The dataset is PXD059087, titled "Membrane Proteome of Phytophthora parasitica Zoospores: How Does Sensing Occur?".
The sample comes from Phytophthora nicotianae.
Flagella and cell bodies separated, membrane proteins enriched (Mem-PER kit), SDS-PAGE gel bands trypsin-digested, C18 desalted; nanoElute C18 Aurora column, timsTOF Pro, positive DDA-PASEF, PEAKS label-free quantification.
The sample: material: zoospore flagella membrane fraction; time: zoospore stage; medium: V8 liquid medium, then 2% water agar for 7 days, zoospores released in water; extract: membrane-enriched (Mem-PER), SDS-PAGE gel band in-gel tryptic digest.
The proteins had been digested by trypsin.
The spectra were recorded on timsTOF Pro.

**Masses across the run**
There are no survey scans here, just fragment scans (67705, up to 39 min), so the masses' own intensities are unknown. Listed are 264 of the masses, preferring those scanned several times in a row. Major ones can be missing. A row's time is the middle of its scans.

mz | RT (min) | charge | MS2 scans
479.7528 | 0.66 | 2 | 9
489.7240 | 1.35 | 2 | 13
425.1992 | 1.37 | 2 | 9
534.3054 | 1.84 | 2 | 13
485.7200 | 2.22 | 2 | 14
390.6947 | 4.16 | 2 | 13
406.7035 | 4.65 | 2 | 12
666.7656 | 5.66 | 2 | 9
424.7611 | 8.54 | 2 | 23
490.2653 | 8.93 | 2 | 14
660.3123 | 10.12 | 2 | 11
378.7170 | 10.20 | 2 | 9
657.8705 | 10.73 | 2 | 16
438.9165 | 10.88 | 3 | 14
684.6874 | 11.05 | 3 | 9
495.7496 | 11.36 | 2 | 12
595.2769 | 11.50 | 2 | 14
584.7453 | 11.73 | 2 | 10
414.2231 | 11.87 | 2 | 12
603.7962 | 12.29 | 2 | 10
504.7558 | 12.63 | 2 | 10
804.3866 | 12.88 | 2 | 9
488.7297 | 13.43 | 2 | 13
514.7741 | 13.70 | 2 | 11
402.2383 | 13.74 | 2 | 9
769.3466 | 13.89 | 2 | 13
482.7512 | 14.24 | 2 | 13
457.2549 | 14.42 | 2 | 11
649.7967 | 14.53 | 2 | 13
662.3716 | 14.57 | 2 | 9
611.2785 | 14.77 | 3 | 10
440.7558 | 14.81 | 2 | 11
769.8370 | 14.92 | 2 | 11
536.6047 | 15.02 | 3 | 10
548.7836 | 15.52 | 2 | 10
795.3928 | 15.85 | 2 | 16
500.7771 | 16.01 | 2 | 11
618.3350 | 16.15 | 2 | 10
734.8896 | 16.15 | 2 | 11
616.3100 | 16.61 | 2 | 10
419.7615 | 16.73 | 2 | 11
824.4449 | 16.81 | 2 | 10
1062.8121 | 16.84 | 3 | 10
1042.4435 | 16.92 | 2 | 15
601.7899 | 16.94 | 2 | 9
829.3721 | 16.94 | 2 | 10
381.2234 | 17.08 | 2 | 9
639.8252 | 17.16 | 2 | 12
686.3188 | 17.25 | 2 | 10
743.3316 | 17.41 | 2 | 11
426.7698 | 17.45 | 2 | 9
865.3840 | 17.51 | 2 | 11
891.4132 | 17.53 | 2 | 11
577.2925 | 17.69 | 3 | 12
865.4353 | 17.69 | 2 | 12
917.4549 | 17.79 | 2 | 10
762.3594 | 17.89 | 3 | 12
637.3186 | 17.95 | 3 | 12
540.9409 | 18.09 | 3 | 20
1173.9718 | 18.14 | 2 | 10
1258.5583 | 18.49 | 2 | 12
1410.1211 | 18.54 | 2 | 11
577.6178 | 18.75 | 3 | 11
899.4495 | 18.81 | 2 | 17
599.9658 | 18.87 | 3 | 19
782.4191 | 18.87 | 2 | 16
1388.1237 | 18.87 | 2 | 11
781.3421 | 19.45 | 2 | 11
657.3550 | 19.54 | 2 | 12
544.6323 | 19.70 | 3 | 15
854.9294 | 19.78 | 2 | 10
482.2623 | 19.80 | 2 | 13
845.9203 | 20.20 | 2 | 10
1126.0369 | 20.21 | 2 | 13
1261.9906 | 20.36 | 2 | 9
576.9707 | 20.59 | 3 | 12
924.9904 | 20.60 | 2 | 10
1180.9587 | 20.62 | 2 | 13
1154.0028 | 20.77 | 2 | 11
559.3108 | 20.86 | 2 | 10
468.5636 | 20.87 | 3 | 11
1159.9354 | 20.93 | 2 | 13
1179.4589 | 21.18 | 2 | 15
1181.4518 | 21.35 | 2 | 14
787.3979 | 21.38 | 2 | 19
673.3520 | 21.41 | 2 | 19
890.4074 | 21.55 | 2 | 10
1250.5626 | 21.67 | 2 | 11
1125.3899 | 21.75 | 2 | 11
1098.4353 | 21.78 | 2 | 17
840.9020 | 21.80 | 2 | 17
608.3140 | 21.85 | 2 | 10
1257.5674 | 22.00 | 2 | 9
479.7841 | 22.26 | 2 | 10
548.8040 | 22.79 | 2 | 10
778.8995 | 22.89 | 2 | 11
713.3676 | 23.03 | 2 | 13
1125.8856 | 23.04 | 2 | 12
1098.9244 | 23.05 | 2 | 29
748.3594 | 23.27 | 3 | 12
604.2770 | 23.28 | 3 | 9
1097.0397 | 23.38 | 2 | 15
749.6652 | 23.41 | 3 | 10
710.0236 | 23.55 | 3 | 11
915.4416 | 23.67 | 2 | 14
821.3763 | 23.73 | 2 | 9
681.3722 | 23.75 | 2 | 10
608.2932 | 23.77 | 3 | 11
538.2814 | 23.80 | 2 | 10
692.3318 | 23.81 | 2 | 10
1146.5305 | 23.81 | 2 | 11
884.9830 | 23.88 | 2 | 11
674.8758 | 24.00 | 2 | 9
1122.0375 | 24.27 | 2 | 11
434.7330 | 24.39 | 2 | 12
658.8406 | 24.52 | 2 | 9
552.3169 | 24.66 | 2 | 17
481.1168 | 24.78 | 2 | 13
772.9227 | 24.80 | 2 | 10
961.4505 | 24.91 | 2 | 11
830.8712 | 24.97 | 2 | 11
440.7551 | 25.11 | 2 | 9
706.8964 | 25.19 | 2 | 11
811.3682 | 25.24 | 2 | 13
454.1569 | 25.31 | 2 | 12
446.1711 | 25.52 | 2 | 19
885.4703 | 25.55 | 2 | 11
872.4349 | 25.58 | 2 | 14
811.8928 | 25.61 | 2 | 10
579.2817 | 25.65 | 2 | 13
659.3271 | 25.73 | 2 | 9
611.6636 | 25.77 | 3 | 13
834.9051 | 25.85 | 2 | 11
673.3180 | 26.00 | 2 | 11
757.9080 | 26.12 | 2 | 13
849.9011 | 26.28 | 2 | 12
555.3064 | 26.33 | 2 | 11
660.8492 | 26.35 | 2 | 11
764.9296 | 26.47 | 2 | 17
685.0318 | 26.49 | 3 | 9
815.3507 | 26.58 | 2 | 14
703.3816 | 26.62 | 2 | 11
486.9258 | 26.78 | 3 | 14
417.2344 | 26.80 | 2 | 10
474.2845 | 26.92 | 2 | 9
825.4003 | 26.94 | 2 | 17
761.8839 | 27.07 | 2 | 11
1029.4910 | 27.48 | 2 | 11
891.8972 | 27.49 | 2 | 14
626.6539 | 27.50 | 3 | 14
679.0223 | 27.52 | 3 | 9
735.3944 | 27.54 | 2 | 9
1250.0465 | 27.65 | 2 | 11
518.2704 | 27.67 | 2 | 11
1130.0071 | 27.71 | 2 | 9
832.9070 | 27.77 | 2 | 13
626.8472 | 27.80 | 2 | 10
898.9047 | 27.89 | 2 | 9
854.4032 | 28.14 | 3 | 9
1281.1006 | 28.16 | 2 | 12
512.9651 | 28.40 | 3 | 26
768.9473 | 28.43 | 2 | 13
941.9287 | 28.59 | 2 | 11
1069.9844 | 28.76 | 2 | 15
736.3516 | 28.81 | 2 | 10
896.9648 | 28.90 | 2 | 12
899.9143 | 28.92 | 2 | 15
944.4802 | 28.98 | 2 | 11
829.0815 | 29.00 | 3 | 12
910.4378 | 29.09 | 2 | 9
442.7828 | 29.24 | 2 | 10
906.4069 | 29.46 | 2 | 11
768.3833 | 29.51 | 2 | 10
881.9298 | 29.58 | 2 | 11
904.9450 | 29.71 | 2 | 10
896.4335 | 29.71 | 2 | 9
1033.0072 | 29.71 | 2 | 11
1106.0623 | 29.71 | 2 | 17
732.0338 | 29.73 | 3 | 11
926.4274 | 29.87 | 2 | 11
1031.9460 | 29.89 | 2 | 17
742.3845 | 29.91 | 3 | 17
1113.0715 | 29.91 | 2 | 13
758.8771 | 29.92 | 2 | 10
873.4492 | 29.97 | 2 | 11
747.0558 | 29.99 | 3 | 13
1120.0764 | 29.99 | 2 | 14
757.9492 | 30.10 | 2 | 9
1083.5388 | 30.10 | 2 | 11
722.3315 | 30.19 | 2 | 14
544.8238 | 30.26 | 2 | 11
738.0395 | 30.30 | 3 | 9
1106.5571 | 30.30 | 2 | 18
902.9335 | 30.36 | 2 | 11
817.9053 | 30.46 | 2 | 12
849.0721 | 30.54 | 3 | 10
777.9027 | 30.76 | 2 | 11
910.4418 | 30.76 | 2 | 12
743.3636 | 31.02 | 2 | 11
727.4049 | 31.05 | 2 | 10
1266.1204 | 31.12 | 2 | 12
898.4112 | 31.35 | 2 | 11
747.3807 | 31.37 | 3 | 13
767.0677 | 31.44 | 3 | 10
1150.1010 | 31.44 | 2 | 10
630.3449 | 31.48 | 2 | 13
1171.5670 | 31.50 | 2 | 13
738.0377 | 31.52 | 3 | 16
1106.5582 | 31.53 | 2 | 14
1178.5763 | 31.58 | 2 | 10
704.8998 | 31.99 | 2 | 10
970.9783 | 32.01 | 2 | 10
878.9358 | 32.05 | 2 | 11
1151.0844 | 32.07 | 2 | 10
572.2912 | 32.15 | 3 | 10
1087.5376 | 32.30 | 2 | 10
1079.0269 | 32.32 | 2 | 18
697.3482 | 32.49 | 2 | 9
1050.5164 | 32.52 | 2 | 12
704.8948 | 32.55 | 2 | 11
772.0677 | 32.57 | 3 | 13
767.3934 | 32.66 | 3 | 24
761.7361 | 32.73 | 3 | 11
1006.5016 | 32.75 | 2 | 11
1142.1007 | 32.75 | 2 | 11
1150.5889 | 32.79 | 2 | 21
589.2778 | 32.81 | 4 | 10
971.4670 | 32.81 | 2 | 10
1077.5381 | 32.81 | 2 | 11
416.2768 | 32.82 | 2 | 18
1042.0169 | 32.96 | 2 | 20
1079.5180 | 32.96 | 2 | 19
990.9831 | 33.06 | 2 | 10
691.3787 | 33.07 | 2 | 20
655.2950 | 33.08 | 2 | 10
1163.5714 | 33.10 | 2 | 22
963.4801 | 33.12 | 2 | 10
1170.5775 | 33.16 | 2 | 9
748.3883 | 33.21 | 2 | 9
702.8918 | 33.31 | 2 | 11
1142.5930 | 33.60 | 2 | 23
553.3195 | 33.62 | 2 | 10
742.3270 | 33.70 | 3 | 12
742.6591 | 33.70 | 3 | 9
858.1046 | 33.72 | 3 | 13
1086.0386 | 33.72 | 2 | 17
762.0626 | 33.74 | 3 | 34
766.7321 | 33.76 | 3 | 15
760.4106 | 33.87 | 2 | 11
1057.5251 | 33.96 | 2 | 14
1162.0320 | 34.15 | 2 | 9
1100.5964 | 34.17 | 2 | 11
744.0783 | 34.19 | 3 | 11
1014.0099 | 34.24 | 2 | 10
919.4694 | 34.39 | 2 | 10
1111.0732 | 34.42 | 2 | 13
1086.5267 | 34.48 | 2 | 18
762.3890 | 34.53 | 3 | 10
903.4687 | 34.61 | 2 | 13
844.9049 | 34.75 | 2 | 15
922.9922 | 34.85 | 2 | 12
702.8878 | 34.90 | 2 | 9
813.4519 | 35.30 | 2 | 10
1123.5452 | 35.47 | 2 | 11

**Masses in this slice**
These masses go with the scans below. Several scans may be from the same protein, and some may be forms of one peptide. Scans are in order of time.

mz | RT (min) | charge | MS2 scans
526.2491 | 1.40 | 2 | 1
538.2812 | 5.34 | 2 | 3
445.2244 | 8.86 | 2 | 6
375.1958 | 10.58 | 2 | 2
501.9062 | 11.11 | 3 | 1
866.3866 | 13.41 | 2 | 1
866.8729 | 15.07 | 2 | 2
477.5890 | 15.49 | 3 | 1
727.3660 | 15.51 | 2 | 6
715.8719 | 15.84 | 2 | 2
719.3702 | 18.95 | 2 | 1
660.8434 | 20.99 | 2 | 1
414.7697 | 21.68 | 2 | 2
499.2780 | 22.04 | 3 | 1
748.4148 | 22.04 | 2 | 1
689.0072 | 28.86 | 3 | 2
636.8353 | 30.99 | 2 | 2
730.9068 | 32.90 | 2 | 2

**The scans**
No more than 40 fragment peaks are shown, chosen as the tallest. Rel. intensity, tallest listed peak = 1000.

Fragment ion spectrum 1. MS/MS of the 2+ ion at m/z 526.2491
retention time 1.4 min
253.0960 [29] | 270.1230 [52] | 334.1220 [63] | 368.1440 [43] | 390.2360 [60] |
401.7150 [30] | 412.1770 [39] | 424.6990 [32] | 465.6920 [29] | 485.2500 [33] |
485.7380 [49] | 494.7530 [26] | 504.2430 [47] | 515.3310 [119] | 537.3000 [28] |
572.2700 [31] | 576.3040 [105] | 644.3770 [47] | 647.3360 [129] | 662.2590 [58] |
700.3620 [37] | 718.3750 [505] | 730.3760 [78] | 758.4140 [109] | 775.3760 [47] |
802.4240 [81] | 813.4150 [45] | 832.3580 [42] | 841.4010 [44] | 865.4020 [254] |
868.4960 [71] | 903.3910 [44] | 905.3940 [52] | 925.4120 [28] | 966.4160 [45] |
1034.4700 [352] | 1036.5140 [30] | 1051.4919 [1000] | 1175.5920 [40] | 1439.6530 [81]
Ions assigned: 390.24 y3+, 576.30 y5+, 647.34 y6+, 718.38 y7+, 865.40 y8+, 334.12 b2+, 662.26 b6+, 905.39 b8+, 700.36 y7-H2O+, 424.70 y8-NH3++, 270.12 b2-CH4SO+, 1051.49 p+
Likeliest peptide: WM(+15.99)AAADKDK
Confidence: confident

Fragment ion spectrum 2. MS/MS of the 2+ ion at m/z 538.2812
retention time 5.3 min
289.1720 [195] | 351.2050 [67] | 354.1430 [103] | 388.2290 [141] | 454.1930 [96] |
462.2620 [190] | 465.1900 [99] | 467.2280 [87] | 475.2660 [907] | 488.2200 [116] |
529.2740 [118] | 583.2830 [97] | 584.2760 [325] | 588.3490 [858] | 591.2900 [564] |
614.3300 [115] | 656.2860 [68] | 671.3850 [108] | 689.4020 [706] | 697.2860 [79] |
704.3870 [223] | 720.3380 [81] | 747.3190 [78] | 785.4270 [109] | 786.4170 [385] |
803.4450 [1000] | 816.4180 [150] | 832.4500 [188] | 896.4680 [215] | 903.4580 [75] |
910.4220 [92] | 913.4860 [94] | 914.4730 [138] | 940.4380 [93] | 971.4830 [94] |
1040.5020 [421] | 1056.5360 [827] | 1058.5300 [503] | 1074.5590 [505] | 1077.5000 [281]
Ions assigned: 388.23 y4+, 475.27 y5+, 588.35 y6+, 689.40 y7+, 803.45 y8+, 488.22 b5+, 671.39 y7-H2O+, 785.43 y8-H2O+, 786.42 y8-NH3+, 913.49 y9-H2O+, 914.47 y9-NH3+, 971.48 y10-NH3+, 583.28 b6-H2O+, 584.28 b6-NH3+, 529.27 p-H2O++
Likeliest peptide: SGQNTLSVGGR
Confidence: confident

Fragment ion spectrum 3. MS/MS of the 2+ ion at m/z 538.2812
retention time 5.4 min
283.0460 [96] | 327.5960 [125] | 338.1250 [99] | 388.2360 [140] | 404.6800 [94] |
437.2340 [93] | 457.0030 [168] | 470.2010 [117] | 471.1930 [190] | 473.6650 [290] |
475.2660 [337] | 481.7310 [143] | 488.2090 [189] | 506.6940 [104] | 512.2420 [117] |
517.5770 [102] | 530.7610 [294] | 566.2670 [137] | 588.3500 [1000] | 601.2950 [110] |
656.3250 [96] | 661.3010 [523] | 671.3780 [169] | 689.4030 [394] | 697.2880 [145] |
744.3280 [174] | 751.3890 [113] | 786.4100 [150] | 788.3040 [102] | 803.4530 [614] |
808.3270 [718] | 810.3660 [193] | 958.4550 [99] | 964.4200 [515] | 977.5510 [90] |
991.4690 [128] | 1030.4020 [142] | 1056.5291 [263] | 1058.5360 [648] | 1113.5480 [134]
Same precursor as scan 2 and at about the same time. Shared peaks include that scan's b5+, y4+, y5+, y6+, y7+ and y8+.
Ions assigned: 388.24 y4+, 475.27 y5+, 588.35 y6+, 689.40 y7+, 803.45 y8+, 488.21 b5+, 601.30 b6+, 671.38 y7-H2O+, 786.41 y8-NH3+, 470.20 b5-H2O+, 471.19 b5-NH3+
Likeliest peptide: SGQNTLSVGGR
Confidence: confident

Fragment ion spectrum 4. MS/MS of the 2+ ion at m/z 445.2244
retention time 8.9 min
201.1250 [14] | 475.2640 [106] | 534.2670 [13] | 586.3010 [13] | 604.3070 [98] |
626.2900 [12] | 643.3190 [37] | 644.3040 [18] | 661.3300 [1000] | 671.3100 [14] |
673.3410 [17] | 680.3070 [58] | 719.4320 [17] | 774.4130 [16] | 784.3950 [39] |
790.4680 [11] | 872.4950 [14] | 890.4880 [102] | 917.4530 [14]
Ions assigned: 475.26 y4+, 604.31 y5+, 661.33 y6+, 774.41 y7+, 586.30 y5-H2O+, 643.32 y6-H2O+, 644.30 y6-NH3+, 201.13 a2+
Likeliest peptide: DLGENVSR
Confidence: confident

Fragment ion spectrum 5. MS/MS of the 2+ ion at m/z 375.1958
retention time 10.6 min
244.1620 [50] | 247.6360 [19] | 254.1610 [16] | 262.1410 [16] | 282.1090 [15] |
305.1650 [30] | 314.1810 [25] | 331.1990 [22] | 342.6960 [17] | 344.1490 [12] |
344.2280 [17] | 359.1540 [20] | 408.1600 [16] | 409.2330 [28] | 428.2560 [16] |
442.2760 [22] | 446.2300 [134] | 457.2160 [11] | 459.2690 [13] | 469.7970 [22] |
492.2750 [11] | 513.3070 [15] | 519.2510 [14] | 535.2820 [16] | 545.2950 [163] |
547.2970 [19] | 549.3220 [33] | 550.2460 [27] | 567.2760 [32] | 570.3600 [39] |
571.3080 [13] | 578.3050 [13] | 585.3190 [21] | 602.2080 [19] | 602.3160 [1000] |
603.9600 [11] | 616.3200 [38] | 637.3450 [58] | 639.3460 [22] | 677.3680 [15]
Ions assigned: 331.20 y3+, 446.23 y4+, 545.30 y5+, 602.32 y6+
Likeliest peptide: FGVDSPK
Confidence: confident

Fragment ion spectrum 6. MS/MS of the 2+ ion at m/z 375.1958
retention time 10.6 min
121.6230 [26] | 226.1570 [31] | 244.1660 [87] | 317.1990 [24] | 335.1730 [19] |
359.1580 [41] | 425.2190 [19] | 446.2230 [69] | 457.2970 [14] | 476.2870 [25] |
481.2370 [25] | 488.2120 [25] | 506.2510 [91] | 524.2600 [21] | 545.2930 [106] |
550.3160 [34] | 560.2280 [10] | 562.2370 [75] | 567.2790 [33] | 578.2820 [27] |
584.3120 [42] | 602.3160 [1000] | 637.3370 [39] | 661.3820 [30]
The same precursor as scan 5 and at about the same time. Shared peaks include scan 5's y4+, y5+ and y6+.
Ions assigned: 244.17 y2+, 446.22 y4+, 545.29 y5+, 602.32 y6+, 226.16 y2-H2O+, 584.31 y6-H2O+, 488.21 b5-H2O+, 359.16 GVDS internal
Likeliest peptide: FGVDSPK
Confidence: confident

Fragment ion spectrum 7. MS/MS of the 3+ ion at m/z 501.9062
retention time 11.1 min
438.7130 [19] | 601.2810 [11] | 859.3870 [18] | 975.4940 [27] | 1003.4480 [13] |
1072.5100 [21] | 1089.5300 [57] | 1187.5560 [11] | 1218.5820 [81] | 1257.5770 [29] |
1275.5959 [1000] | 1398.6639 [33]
Relative to scan 4, the neutral mass is about 614.26 Da heavier. Shifted by that mass: that scan's y4+ to 1089.53 (y9+ here), y5+ to 1218.58 (y10+ here), y6+ to 1275.60 (y11+ here).
Ions assigned: 438.71 y7++, 975.49 y8+, 1089.53 y9+, 1218.58 y10+, 1275.60 y11+, 859.39 y7-NH3+, 1072.51 y9-NH3+, 601.28 y10-NH3++, 1257.58 y11-H2O+
Likeliest peptide: DLGENVSREEAER
Confidence: probable

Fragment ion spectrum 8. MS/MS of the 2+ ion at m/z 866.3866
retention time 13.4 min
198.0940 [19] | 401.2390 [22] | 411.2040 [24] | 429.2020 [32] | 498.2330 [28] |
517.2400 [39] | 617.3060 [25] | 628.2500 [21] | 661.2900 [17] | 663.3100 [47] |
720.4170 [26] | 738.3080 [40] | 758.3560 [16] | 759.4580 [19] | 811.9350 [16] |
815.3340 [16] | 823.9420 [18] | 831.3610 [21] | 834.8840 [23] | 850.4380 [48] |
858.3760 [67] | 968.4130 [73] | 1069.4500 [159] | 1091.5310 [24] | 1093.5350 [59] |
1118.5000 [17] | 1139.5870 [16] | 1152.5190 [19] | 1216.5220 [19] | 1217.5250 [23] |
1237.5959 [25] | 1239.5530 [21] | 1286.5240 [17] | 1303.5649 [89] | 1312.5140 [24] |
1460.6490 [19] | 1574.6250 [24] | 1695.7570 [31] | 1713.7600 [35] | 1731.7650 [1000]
Ions assigned: 738.31 y7+, 968.41 y9+, 1069.45 y10+, 1216.52 y11+, 1303.56 y12+, 429.20 b5+, 663.31 b7+, 1152.52 y11-CH4SO+, 1239.55 y12-CH4SO+, 1286.52 y12-NH3+, 411.20 b5-H2O+, 498.23 b6-H2O+, 1731.77 p+, 1217.53 y11+ isotope
Likeliest peptide: ASNGVSFTTEGDM(+15.99)ASNK
Confidence: probable

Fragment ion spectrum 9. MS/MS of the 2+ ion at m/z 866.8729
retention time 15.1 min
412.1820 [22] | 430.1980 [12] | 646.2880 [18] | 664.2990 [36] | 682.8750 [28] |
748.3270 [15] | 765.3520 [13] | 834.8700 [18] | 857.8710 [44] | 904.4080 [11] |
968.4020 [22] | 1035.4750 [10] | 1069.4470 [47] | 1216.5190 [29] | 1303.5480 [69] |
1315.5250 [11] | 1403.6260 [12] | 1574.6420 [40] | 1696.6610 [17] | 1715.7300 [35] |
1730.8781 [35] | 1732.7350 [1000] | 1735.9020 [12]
Relative to scan 8, this peptide measures about 0.97 Da heavier. Shared peaks include scan 8's y9+, y10+, y11+ and y12+.
Ions assigned: 968.40 y9+, 1069.45 y10+, 1216.52 y11+, 1303.55 y12+, 1574.64 y15+, 430.20 b5+, 664.30 b7+, 765.35 b8+, 904.41 y9-CH4SO+, 412.18 b5-H2O+, 646.29 b7-H2O+, 748.33 b8-NH3+, 834.87 p-CH4SO++, 857.87 p-H2O++, 1732.74 p+
Likeliest peptide: ASN(+0.98)GVSFTTEGDM(+15.99)ASNK
Confidence: likely

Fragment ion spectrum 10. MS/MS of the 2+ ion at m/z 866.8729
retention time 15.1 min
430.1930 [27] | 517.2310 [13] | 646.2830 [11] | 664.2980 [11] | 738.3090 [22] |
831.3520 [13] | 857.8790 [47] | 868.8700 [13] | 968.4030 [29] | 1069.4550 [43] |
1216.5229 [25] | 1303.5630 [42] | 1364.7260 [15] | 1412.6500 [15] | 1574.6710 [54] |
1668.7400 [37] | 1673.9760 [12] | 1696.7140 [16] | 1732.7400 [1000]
Against scan 8, the neutral mass is about 0.97 Da heavier. Recurring here: that scan's y7+, y9+, y10+, y11+ and y12+. Moved by the same mass: scan 8's b7+ to 664.30.
Ions assigned: 738.31 y7+, 968.40 y9+, 1069.46 y10+, 1216.52 y11+, 1303.56 y12+, 1574.67 y15+, 831.35 y16++, 430.19 b5+, 517.23 b6+, 664.30 b7+, 646.28 b7-H2O+, 857.88 p-H2O++, 1732.74 p+
Likeliest peptide: ASN(+0.98)GVSFTTEGDM(+15.99)ASNK
Confidence: probable

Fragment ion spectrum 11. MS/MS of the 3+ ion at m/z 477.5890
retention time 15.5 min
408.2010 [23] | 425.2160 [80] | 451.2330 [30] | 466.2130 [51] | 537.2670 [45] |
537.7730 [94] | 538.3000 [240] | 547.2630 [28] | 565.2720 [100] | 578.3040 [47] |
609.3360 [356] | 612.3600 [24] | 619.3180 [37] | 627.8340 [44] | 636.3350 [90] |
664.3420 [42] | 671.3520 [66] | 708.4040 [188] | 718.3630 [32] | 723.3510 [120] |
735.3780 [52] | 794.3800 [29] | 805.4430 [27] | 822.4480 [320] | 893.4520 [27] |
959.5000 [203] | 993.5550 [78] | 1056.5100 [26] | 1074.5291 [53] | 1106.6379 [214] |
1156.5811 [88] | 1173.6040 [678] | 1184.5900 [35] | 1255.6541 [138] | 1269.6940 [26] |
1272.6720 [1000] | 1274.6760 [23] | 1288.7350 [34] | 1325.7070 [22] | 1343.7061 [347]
Ions assigned: 425.22 y3+, 538.30 y4+, 609.34 y5+, 708.40 y6+, 822.45 y7+, 959.50 y8+, 1074.53 y9+, 537.77 y9++, 1173.60 y10+, 1272.67 y11+, 1343.71 y12+, 723.35 b7+, 893.45 b9+, 1056.51 y9-H2O+, 1156.58 y10-NH3+, 578.30 y10-H2O++, 1255.65 y11-NH3+, 627.83 y11-H2O++, 1325.71 y12-H2O+, 451.23 VVDH internal
Likeliest peptide: SAVVDHNVALSYR
Confidence: confident

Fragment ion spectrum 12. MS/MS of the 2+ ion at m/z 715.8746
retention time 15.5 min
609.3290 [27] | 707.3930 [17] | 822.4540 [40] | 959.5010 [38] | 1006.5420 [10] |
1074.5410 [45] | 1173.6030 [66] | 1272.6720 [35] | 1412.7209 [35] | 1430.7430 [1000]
The same neutral mass as scan 11, at another charge and at about the same time. The peaks in common include scan 11's y5+, y7+, y8+, y9+, y10+ and y11+.
Ions assigned: 609.33 y5+, 822.45 y7+, 959.50 y8+, 1074.54 y9+, 1173.60 y10+, 1272.67 y11+, 1006.54 b10+, 1430.74 p+
Likeliest peptide: SAVVDHNVALSYR
Confidence: confident

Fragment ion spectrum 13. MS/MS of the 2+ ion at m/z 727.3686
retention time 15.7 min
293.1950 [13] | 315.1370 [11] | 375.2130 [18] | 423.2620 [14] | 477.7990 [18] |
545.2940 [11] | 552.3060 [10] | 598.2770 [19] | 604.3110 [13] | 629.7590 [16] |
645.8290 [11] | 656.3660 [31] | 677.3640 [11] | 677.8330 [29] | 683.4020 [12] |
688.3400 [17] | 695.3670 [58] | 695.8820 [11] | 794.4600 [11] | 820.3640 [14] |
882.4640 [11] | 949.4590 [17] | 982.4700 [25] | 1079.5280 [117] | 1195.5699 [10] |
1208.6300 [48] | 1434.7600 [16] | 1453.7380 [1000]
Ions assigned: 423.26 y3+, 552.31 y4+, 982.47 y8+, 1079.53 y9+, 604.31 y10++, 677.83 y11++, 375.21 b3+, 688.34 b6+, 695.37 p-CH4SO++, 1453.74 p+
Likeliest peptide: VM(+15.99)KPTDDVEYLK
Confidence: confident

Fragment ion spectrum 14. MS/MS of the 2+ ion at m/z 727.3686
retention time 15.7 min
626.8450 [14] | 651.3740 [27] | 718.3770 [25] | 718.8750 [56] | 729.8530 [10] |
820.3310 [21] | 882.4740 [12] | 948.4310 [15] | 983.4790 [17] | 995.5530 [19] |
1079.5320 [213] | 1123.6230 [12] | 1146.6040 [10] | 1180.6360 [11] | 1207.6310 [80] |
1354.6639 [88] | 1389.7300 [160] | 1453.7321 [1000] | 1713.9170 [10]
Ions assigned: 651.37 y5+, 1079.53 y9+, 1207.63 y10+, 1354.66 y11+, 1453.73 p+
Likeliest peptide: VM(+15.99)KPTDDVEYLK
Confidence: probable

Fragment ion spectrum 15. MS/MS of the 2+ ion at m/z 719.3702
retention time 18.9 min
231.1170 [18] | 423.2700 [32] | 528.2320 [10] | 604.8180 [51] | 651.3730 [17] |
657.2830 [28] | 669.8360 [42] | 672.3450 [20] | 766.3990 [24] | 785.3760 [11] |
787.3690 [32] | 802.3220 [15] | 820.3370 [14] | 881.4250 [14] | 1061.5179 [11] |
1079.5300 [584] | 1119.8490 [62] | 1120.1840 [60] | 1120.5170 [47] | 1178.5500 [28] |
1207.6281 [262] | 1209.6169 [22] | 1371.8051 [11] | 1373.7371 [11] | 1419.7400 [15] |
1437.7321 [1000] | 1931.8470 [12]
Against scan 13, the neutral mass is about 16.00 Da lighter. Recurring here: that scan's y9+. Shifted by that mass, divided by the ion's charge: that scan's b6+ to 672.35, y11++ to 669.84.
Ions assigned: 651.37 y5+, 766.40 y6+, 881.43 y7+, 1079.53 y9+, 1207.63 y10+, 669.84 y11++, 231.12 b2+, 672.35 b6+, 787.37 b7+, 1178.55 b10+, 1061.52 y9-H2O+, 1437.73 p+, 528.23 PTDDV internal
Likeliest peptide: VMKPTDDVEYLK
Confidence: confident

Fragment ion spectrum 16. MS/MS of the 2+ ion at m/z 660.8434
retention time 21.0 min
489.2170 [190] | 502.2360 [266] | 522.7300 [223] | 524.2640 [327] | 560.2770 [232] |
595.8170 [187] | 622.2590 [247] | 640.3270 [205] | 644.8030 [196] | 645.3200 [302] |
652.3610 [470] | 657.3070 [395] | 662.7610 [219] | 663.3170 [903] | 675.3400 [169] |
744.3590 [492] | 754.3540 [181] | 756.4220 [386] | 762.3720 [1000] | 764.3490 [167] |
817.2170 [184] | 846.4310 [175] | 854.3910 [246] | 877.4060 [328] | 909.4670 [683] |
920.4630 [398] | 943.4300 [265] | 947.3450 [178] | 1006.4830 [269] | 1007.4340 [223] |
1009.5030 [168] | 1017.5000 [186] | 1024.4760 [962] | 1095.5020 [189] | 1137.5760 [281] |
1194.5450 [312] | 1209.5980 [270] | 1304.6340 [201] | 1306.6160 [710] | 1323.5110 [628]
Ions assigned: -
Likeliest peptide: none found

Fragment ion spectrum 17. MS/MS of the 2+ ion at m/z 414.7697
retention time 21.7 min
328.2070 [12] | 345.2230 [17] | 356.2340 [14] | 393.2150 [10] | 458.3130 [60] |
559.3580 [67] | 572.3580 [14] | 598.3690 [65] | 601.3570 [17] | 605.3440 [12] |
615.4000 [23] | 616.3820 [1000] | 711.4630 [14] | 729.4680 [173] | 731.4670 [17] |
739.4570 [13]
Ions assigned: 345.22 y3+, 458.31 y4+, 559.36 y5+, 616.38 y6+, 729.47 y7+, 598.37 y6-H2O+, 711.46 y7-H2O+, 356.23 y7-H2O++
Likeliest peptide: VLGTILGR
Confidence: likely
Lower-ranked matches: VIGTLLGR (unlikely)

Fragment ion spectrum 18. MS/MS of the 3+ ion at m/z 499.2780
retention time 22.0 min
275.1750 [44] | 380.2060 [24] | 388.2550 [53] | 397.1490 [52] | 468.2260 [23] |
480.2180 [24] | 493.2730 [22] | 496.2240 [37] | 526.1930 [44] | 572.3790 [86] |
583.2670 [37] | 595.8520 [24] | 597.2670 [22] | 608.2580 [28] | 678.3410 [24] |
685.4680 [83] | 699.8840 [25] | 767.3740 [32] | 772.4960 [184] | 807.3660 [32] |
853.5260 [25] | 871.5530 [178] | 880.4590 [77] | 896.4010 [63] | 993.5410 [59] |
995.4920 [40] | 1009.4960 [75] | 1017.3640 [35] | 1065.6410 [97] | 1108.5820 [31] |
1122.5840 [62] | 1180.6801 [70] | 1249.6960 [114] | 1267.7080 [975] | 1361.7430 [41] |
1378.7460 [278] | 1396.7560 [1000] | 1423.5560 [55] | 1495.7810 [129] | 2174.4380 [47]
Ions assigned: 275.18 y2+, 388.26 y3+, 572.38 y5+, 685.47 y6+, 772.50 y7+, 871.55 y8+, 1065.64 y10+, 1180.68 y11+, 1267.71 y12+, 1396.76 y13+, 995.49 b10+, 1108.58 b11+, 1249.70 y12-H2O+, 1378.75 y13-H2O+, 493.27 p-H2O+++, 397.15 SDGH internal
Likeliest peptide: VESDGHVSLALIQK
Confidence: confident

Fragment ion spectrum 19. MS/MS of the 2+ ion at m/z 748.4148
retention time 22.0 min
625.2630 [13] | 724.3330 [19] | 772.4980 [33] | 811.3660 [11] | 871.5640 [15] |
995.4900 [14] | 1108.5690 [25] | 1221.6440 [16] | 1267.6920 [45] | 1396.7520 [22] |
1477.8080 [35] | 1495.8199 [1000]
The same neutral mass as scan 18, at another charge and at about the same time. Shared peaks include scan 18's b10+, b11+, y7+, y8+, y12+ and y13+.
Ions assigned: 772.50 y7+, 871.56 y8+, 1267.69 y12+, 1396.75 y13+, 625.26 b6+, 724.33 b7+, 811.37 b8+, 995.49 b10+, 1108.57 b11+, 1221.64 b12+, 1495.82 p+
Likeliest peptide: VESDGHVSLALIQK
Confidence: confident

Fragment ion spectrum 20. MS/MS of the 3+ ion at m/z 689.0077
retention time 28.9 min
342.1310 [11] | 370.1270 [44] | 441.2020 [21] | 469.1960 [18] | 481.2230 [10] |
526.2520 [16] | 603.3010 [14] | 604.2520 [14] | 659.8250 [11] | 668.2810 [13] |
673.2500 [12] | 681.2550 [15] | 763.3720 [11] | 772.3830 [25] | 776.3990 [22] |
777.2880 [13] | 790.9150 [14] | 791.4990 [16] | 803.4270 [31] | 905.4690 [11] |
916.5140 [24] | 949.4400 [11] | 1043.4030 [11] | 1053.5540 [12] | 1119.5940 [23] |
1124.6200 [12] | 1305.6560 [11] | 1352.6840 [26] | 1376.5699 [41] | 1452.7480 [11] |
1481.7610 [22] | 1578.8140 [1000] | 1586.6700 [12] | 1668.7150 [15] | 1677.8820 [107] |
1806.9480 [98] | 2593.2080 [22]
Ions assigned: 603.30 y5+, 803.43 y7+, 916.51 y8+, 1053.55 y9+, 1124.62 y10+, 1481.76 y13+, 1578.81 y14+, 1677.88 y15+, 1806.95 y16+, 370.13 b3-H2O+, 469.20 b4-H2O+, 342.13 PED internal, 441.20 VPED internal, 526.25 PEDLA internal
Likeliest peptide: EEEVPEDLAHLSIAEQQK
Confidence: confident

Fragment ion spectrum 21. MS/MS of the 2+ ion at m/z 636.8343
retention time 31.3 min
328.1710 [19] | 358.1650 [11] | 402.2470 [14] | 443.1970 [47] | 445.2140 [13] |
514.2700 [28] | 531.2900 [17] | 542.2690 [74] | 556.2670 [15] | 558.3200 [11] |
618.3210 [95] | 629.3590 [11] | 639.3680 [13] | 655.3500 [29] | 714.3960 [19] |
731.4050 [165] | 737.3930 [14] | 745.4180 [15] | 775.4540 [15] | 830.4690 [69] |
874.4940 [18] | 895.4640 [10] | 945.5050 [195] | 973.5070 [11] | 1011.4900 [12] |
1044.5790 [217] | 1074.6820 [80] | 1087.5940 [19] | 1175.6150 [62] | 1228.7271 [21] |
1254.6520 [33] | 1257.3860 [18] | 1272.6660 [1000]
Ions assigned: 402.25 y4+, 531.29 y5+, 618.32 y6+, 731.41 y7+, 830.47 y8+, 945.51 y9+, 1044.58 y10+, 1175.62 y11+, 328.17 b3+, 443.20 b4+, 542.27 b5+, 655.35 b6+, 514.27 y5-NH3+, 1272.67 p+, 445.21 MVDV internal
Likeliest peptide: PMVDVLSEVGAR
Confidence: confident

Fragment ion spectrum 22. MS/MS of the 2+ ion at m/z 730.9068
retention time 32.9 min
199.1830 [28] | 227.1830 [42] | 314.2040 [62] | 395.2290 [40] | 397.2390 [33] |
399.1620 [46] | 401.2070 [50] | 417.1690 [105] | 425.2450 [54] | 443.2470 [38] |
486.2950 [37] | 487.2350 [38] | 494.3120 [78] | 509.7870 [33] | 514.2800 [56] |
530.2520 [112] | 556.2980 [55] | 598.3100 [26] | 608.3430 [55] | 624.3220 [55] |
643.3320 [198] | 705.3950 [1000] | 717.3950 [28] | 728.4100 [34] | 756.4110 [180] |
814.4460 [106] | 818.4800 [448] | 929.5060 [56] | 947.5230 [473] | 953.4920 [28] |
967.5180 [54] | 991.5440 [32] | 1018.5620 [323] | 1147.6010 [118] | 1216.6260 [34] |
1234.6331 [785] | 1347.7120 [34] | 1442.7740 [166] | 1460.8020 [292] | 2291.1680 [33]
Ions assigned: 395.23 y3+, 608.34 y5+, 705.40 y6+, 818.48 y7+, 947.52 y8+, 1018.56 y9+, 509.79 y9++, 1147.60 y10+, 1234.63 y11+, 1347.71 y12+, 314.20 b3+, 443.25 b4+, 514.28 b5+, 643.33 b6+, 756.41 b7+, 967.52 b9+, 929.51 y8-H2O+, 1216.63 y11-H2O+, 425.25 b4-H2O+, 199.18 a2+, 486.30 a5+, 1460.80 p+, 401.21 ISEA internal
Likeliest peptide: LISEAELPNVFTK
Confidence: confident

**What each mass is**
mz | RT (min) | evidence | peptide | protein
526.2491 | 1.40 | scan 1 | WM(+15.99)AAADKDK | Ca2:Cation Antiporter (CaCA) Family (W2MDT9)
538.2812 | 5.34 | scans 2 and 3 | SGQNTLSVGGR | Voltage-dependent anion-selective channel protein (W2KK28)
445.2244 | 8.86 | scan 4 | DLGENVSR | Ca2:Cation Antiporter (CaCA) Family (W2MDT9)
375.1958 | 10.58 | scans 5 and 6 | FGVDSPK | Transmembrane 9 superfamily member (W2KE28)
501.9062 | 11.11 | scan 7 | DLGENVSREEAER | Ca2:Cation Antiporter (CaCA) Family (W2MDT9)
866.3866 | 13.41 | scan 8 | ASNGVSFTTEGDM(+15.99)ASNK | Voltage-dependent anion-selective channel protein (W2KK28)
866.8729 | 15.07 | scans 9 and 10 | ASN(+0.98)GVSFTTEGDM(+15.99)ASNK | Voltage-dependent anion-selective channel protein (W2KK28)
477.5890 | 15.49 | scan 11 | SAVVDHNVALSYR | Voltage-dependent anion-selective channel protein (W2KK28)
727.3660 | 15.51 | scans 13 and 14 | VM(+15.99)KPTDDVEYLK | Transmembrane 9 superfamily member (W2KE28)
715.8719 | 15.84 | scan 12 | SAVVDHNVALSYR | Voltage-dependent anion-selective channel protein (W2KK28)
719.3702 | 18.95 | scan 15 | VMKPTDDVEYLK | Transmembrane 9 superfamily member (W2KE28)
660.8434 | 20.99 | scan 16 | unassigned | -
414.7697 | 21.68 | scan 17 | VLGTILGR (I or L uncertain) | Transmembrane 9 superfamily member (W2KE28)
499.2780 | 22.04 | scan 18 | VESDGHVSLALIQK | Voltage-dependent anion-selective channel protein (W2KK28)
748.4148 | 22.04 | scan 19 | VESDGHVSLALIQK | Voltage-dependent anion-selective channel protein (W2KK28)
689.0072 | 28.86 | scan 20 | EEEVPEDLAHLSIAEQQK | Ca2:Cation Antiporter (CaCA) Family (W2MDT9)
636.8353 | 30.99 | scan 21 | PMVDVLSEVGAR | Ca2:Cation Antiporter (CaCA) Family (W2MDT9)
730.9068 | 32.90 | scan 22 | LISEAELPNVFTK | Voltage-dependent anion-selective channel protein (W2KK28)

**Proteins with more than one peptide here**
- Scans 1, 4, 7, 20 and 21: 5 peptides of Ca2:Cation Antiporter (CaCA) Family (AM587_10002516, W2MDT9). These scans cover residues 309-330, 386-403 and 426-437 of its 563 residues.
- Scans 2, 3, 8, 10, 11, 12, 18, 19 and 22: 5 peptides of Voltage-dependent anion-selective channel protein (L917_15338, W2KK28). These scans cover residues 32-48, 78-90, 161-173, 214-224 and 237-250 of its 282 residues. Scan 9 may belong here too.
- Scans 5, 6, 13, 14, 15 and 17: 3 peptides of Transmembrane 9 superfamily member (AM587_10010987, W2KE28). These scans cover residues 92-98, 140-151 and 427-434 of its 605 residues.